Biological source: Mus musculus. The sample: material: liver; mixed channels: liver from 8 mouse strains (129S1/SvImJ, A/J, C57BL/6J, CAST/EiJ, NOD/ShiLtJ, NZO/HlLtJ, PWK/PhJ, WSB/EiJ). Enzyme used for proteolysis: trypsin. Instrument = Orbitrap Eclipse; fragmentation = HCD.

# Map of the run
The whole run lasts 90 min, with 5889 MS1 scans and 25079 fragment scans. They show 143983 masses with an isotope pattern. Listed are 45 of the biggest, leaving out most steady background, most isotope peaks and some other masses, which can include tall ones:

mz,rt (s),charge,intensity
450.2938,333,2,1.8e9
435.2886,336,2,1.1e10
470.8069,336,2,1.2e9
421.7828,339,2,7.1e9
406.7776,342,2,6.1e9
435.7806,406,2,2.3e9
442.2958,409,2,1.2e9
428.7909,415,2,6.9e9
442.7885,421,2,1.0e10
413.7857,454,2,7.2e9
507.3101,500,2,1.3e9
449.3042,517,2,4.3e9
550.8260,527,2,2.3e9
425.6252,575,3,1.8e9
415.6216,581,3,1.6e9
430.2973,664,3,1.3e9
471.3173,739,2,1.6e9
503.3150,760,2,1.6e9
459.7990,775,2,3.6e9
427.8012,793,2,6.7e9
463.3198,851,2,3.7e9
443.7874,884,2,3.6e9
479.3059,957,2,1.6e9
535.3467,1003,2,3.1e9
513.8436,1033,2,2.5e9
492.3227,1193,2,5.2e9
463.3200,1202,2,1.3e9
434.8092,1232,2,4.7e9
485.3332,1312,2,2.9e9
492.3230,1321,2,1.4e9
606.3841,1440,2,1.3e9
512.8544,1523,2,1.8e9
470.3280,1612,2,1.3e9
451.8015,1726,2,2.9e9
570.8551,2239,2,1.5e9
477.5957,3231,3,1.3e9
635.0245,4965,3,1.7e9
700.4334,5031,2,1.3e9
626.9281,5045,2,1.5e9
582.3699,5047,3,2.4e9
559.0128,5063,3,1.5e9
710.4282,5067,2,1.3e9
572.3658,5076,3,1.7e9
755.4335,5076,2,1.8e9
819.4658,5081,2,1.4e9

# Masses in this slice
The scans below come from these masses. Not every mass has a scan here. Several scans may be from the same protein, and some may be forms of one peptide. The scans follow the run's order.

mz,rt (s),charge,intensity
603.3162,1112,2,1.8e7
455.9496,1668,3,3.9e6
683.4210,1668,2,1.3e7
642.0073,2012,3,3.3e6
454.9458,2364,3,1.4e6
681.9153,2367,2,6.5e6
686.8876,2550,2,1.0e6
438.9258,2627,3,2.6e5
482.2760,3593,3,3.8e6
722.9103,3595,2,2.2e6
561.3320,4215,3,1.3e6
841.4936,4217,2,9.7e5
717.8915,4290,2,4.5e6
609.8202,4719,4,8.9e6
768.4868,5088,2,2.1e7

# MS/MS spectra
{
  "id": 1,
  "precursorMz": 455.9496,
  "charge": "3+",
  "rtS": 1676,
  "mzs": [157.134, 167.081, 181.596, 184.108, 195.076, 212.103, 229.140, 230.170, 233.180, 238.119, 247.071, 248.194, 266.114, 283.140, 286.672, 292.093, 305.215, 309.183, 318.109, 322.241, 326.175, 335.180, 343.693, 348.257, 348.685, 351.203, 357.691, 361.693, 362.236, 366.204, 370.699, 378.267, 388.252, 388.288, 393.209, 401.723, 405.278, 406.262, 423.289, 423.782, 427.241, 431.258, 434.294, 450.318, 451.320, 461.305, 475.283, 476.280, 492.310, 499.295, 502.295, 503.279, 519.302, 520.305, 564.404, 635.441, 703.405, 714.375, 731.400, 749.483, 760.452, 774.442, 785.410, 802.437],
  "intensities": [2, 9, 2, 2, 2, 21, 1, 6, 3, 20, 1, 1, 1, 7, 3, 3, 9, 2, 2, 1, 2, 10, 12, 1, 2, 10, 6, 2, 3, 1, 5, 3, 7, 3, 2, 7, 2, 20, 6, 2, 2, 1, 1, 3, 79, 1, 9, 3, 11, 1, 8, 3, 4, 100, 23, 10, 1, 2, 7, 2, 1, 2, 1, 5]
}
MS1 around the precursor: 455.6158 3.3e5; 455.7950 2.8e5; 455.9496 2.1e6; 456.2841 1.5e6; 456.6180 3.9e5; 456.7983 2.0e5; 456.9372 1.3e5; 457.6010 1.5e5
Fragment assignments: {"y1 +K(+304.21)": 451.320, "y2 +I": 564.404, "y3 +A": 635.441, "y4 +N": 749.483, "b1 +(+304.21)-T": 406.262, "b2 +N": 520.305, "b4 +PN": 731.400, "b5 +A": 802.437, "y1-NH3": 434.294, "b2-H2O": 502.295, "b2-NH3": 503.279, "b4-NH3": 714.375, "b5-NH3": 785.410, "a1": 378.267, "a2": 492.310, "a4": 703.405, "a5": 774.442, "int. NP-CO": 184.108, "int. NP": 212.103, "int. PNA": 283.140, "tag ion": 305.215}
Rank 1: (+304.21)-TNPNAIK(+304.21)
Certainty: 99%
From: Phosphoenolpyruvate carboxykinase, cytosolic [GTP] (Pck1, Q9Z2V4)

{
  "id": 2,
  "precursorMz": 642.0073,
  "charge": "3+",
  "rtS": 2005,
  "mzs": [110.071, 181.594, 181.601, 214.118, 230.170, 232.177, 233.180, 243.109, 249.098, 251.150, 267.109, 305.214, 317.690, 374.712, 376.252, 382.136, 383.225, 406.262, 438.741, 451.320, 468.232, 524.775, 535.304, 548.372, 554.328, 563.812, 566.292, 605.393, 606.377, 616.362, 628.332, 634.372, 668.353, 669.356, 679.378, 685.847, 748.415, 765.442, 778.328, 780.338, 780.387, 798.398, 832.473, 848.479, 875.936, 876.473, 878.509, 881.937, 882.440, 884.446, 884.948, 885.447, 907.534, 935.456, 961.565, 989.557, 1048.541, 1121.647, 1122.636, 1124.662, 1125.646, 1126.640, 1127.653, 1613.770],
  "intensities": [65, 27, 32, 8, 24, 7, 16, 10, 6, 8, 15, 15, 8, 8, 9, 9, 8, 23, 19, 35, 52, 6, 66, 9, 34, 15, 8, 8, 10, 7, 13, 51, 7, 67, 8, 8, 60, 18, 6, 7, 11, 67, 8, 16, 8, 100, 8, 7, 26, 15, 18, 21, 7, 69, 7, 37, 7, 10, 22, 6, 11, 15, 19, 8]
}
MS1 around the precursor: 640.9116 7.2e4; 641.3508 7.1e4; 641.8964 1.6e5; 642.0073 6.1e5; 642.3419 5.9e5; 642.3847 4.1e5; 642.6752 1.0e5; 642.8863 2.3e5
Fragment assignments: {"y1 +K(+304.21)": 451.320, "y2 +C": 554.328, "y3 +D": 669.356, "y4 +E": 798.398, "y5 +H": 935.456, "y5^2": 468.232, "y6 +I": 1048.541, "y6^2": 524.775, "b1 +(+304.21)-T": 406.262, "b2 +E": 535.304, "b3 +V": 634.372, "b4 +N": 748.415, "b5 +Q": 876.473, "b6 +I": 989.557, "b7^2 +H": 563.812, "b8^2 +E": 628.332, "b9^2 +D": 685.847, "y4-H2O": 780.387, "b3-H2O": 616.362, "a3": 606.377, "a5": 848.479, "a6": 961.565, "int. VN": 214.118, "int. NQ": 243.109, "int. HE-H2O": 249.098, "int. IH": 251.150, "int. HE": 267.109, "int. HED": 382.136, "imm(H)": 110.071, "tag ion": 305.214}
Rank 1: (+304.21)-TEVNQIHEDCK(+304.21)
Certainty: 99%
From: Alanine--glyoxylate aminotransferase 2, mitochondrial (Agxt2, Q3UEG6)

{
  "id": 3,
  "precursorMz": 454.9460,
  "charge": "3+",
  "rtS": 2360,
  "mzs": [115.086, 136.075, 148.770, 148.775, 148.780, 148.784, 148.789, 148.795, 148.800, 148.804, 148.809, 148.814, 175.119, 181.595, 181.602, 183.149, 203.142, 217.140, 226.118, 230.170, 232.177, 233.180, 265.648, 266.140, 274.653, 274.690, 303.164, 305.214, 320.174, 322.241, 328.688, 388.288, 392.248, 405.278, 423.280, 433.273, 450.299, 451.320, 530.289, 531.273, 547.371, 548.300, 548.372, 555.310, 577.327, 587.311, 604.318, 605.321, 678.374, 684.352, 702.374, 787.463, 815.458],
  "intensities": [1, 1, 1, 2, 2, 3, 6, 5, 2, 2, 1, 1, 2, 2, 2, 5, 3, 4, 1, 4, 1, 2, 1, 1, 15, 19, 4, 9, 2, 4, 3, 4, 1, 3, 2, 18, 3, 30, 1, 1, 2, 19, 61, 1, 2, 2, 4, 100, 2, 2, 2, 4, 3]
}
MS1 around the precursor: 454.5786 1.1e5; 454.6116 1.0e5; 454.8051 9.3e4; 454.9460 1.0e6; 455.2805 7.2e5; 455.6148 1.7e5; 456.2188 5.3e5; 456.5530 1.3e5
Fragment assignments: {"y1 +K(+304.21)": 451.320, "y2 +P": 548.372, "y2^2": 274.690, "b1 +(+304.21)-Q": 433.273, "b2 +D": 548.300, "b3 +G": 605.321, "b4 +P": 702.374, "b5 +L": 815.458, "b2-H2O": 530.289, "b2-NH3": 531.273, "b3-H2O": 587.311, "a1": 405.278, "a3": 577.327, "a5": 787.463, "tag ion": 305.214}
Rank 1: (+304.21)-QDGPLPK(+304.21)
Certainty: 99%
From: Vesicle-associated membrane protein-associated protein A (Vapa, Q9WV55)

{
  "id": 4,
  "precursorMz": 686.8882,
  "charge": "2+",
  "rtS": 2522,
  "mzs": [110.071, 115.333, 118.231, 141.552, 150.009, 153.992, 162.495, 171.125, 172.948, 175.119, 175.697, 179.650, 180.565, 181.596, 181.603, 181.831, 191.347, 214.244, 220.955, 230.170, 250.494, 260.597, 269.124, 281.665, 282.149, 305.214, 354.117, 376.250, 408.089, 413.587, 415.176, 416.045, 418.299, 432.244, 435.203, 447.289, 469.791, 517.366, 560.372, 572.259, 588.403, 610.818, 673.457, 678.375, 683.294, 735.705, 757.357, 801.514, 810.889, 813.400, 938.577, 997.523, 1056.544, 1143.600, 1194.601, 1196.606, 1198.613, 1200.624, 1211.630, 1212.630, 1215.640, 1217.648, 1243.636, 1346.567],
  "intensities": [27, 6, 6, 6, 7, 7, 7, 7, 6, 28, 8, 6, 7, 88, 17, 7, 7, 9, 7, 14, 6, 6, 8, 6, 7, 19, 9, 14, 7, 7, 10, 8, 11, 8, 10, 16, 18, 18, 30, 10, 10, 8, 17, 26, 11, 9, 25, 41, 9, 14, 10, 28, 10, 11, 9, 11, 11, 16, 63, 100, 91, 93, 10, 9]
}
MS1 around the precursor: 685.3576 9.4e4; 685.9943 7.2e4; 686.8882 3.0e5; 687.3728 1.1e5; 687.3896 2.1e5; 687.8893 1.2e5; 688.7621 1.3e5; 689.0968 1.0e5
Fragment assignments: {"y1 +R": 175.119, "y3 +ME": 435.203, "y4 +H": 572.259, "y6 +IQ": 813.400, "y8 +AL": 997.523, "b1 +(+304.21)-A": 376.250, "b2 +A": 447.289, "b3 +L": 560.372, "b4 +I": 673.457, "b5 +Q": 801.514, "b6 +H": 938.577, "b6^2": 469.791, "y5-NH3": 683.294, "precursor-NH3^2": 678.375, "imm(H)": 110.071, "tag ion": 305.214}
Rank 1: (+304.21)-AALIQHMER
Certainty: 99%
From: Alanine--glyoxylate aminotransferase 2, mitochondrial (Agxt2, Q3UEG6)

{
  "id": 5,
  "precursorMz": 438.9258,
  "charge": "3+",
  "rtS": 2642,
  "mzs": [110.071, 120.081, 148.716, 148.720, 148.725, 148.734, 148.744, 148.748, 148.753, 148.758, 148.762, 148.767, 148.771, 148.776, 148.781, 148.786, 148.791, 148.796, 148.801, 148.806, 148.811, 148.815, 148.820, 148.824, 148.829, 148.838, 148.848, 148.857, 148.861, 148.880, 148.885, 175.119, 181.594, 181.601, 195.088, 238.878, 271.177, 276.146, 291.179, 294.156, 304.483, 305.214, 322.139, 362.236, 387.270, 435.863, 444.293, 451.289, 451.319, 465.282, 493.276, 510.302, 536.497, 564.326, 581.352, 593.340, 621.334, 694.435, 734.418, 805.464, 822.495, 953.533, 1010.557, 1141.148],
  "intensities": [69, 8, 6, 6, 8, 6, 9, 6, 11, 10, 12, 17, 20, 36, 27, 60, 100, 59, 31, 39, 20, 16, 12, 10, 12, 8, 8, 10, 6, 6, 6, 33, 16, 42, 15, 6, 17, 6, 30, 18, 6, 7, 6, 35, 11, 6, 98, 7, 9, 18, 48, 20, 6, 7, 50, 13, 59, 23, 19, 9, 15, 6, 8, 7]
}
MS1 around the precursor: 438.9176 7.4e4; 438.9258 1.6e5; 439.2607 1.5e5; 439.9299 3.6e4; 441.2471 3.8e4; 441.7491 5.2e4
Fragment assignments: {"y1 +R": 175.119, "y3 +VL": 387.270, "y4 +G": 444.293, "y5 +H": 581.352, "y5^2": 291.179, "y6 +L": 694.435, "y7 +Q": 822.495, "y8 +M": 953.533, "b1 +(+304.21)-G": 362.236, "b2 +M": 493.276, "b3 +Q": 621.334, "b4 +L": 734.418, "y2-NH3": 271.177, "y5-NH3": 564.326, "y7-NH3": 805.464, "a2": 465.282, "a3": 593.340, "int. HG": 195.088, "int. HGV": 294.156, "imm(H)": 110.071, "tag ion": 305.214}
Rank 1: (+304.21)-GMQLHGVLR
Certainty: 99%
From: Extended synaptotagmin-1 (Esyt1, Q3U7R1)

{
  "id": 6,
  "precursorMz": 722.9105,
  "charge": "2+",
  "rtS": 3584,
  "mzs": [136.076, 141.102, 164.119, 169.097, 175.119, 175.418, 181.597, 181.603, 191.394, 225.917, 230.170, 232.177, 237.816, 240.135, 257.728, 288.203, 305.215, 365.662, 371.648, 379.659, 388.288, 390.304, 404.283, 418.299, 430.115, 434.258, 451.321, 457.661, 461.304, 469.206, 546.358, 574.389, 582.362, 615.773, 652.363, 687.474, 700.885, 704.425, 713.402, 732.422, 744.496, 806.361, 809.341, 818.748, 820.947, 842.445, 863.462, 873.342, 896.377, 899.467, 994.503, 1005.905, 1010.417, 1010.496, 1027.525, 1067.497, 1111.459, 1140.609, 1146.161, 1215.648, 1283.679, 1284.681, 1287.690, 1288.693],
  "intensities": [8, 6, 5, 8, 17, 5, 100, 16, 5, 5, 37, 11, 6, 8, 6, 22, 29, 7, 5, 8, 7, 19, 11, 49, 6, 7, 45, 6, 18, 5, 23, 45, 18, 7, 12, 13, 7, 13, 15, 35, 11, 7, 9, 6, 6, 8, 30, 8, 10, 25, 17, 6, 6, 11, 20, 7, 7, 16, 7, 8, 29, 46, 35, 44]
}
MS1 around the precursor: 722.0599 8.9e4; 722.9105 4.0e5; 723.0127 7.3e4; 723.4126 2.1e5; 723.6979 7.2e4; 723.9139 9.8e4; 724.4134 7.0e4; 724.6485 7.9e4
Fragment assignments: {"y1 +K(+304.21)": 451.321, "y2 +M": 582.362, "y3 +M": 713.402, "y4 +E": 842.445, "y5 +G": 899.467, "y6 +Q": 1027.525, "b1 +(+304.21)-L": 418.299, "b2 +Q": 546.358, "b4 +GE": 732.422, "b5 +M": 863.462, "b6 +M": 994.503, "y6-NH3": 1010.496, "a1": 390.304, "a4": 704.425, "tag ion": 305.215}
Rank 1: (+304.21)-LQGEMMK(+304.21)
Certainty: 99%
From: Vesicle-associated membrane protein-associated protein A (Vapa, Q9WV55)

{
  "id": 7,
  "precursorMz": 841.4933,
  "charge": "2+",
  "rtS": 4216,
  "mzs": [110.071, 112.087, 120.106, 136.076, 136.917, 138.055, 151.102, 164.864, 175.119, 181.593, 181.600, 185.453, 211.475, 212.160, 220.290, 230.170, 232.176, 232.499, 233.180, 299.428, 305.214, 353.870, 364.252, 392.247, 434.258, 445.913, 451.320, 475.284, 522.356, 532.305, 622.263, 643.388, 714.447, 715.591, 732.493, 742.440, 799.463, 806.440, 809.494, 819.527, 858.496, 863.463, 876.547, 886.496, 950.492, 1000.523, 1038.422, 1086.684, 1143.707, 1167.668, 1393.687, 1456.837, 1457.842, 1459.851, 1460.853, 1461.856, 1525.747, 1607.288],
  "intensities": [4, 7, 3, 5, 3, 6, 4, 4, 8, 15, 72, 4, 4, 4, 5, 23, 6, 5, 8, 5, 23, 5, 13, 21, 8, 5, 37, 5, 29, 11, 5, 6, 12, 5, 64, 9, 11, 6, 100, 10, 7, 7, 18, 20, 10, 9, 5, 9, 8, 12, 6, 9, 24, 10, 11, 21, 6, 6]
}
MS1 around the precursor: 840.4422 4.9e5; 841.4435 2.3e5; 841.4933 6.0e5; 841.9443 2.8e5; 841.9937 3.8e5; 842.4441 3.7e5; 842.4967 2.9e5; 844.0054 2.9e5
Fragment assignments: {"y1 +K(+304.21)": 451.320, "y2 +A": 522.356, "y4 +PL": 732.493, "y5 +S": 819.527, "y6 +G": 876.547, "y8 +PL": 1086.684, "y9 +G": 1143.707, "b1 +(+304.21)-S": 392.247, "b5": 806.440, "b6 +G": 863.463, "b7 +S": 950.492, "b2-CH4SO": 475.284, "b3-CH4SO": 532.305, "b5-CH4SO": 742.440, "b6-CH4SO": 799.463, "b7-CH4SO": 886.496, "b10-CH4SO": 1167.668, "a1": 364.252, "precursor-CH4SO^2": 809.494, "tag ion": 305.214}
Rank 1: (+304.21)-SM(+15.99)GPLGSPLAK(+304.21)
Certainty: 98%
From: Phosphoenolpyruvate carboxykinase, cytosolic [GTP] (Pck1, Q9Z2V4)

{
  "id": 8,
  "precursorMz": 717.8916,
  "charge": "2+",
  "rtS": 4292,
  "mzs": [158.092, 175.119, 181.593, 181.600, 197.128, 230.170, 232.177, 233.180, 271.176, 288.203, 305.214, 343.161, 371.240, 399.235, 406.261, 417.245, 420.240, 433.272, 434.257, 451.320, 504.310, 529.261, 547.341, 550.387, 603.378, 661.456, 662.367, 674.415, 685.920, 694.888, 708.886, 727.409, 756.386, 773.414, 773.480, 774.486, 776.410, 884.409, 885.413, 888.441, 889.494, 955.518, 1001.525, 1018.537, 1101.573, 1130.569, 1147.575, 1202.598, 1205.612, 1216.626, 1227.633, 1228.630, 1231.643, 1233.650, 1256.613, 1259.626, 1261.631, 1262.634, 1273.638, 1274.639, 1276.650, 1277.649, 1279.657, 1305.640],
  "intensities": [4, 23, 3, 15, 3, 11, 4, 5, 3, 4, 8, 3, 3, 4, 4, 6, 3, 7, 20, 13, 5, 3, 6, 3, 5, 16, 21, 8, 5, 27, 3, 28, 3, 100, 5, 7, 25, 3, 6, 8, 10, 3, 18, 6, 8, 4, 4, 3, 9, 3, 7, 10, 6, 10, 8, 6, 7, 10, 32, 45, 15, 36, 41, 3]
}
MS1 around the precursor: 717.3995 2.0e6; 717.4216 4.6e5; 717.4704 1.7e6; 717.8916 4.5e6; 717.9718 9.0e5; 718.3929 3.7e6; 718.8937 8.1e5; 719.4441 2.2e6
Fragment assignments: {"y2 +RI": 288.203, "y3 +E": 417.245, "b1 +(+304.21)-Q": 433.272, "b5": 889.494, "b6 +E": 1018.537, "b7 +E": 1147.575, "y2-NH3": 271.176, "y3-H2O": 399.235, "y4-NH3": 529.261, "precursor-H2O^2": 708.886, "tag ion": 305.214}
Rank 1: (+304.21)-QLLDDEERI
Certainty: 90%
From: Extended synaptotagmin-1 (Esyt1, Q3U7R1)

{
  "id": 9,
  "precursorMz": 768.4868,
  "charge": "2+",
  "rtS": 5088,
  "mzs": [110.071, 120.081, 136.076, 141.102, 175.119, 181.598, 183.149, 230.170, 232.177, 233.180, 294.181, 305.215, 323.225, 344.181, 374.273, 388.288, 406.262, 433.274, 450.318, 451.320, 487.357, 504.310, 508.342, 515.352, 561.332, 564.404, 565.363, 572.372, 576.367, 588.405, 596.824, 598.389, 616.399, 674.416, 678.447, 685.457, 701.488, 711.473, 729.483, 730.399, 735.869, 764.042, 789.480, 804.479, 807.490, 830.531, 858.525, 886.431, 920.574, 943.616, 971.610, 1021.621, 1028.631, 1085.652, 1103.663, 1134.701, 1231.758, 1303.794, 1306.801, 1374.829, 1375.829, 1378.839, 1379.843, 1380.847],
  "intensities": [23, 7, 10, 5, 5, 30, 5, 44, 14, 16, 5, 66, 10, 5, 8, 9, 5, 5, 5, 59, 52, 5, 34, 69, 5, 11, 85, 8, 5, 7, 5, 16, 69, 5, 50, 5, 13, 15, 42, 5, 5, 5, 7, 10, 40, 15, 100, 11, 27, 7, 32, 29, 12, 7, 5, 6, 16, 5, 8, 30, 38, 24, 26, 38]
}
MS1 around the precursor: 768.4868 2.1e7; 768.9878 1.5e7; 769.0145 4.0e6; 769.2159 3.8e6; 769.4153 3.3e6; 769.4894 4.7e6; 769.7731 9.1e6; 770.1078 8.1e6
Fragment assignments: {"y1 +K(+304.21)": 451.320, "y2 +G": 508.342, "y3 +G": 565.363, "y4 +L": 678.447, "y5 +E": 807.490, "y6 +L": 920.574, "y7 +T": 1021.621, "y8 +I": 1134.701, "b2 +(+304.21)-PI": 515.352, "b3 +T": 616.399, "b4 +L": 729.483, "b5 +E": 858.525, "b6 +L": 971.610, "b7 +G": 1028.631, "b8 +G": 1085.652, "y5-H2O": 789.480, "b3-H2O": 598.389, "b4-H2O": 711.473, "a1": 374.273, "a2": 487.357, "a3": 588.405, "a4": 701.488, "a5": 830.531, "a6": 943.616, "int. TLE": 344.181, "tag ion": 305.215}
Rank 1: (+304.21)-PITLELGGK(+304.21)
Certainty: 99%
From: 4-trimethylaminobutyraldehyde dehydrogenase (Aldh9a1, Q9JLJ2) (or a close relative)

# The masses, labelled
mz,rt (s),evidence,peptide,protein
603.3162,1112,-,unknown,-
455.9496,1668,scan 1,(+304.21)-TNPNAIK(+304.21),Pck1
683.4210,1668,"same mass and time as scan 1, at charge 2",(+304.21)-TNPNAIK(+304.21),Pck1
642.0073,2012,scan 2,(+304.21)-TEVNQIHEDCK(+304.21),Agxt2
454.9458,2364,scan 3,(+304.21)-QDGPLPK(+304.21),Vapa
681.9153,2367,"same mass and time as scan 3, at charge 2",(+304.21)-QDGPLPK(+304.21),Vapa
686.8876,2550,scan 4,(+304.21)-AALIQHMER,Agxt2
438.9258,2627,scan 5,(+304.21)-GMQLHGVLR,Esyt1
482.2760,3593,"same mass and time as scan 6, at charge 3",(+304.21)-LQGEMMK(+304.21),Vapa
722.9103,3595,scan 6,(+304.21)-LQGEMMK(+304.21),Vapa
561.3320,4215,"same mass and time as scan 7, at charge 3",(+304.21)-SM(+15.99)GPLGSPLAK(+304.21),Pck1
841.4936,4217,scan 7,(+304.21)-SM(+15.99)GPLGSPLAK(+304.21),Pck1
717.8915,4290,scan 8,(+304.21)-QLLDDEERI,Esyt1
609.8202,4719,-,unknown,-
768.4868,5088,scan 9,(+304.21)-PITLELGGK(+304.21),Aldh9a1 (or a close relative)

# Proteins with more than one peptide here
- Scans 1 and 7: 2 peptides of Phosphoenolpyruvate carboxykinase, cytosolic [GTP] (Pck1, Q9Z2V4). These scans cover residues 145-155 and 343-349 of its 622 residues.
- Scans 2 and 4: 2 peptides of Alanine--glyoxylate aminotransferase 2, mitochondrial (Agxt2, Q3UEG6). These scans cover residues 454-464 and 502-510 of its 513 residues.
- Scans 3 and 6: 2 peptides of Vesicle-associated membrane protein-associated protein A (Vapa, Q9WV55). These scans cover residues 155-161 and 182-188 of its 249 residues.
- Scans 5 and 8: 2 peptides of Extended synaptotagmin-1 (Esyt1, Q3U7R1). These scans cover residues 97-105 and 226-234 of its 1092 residues.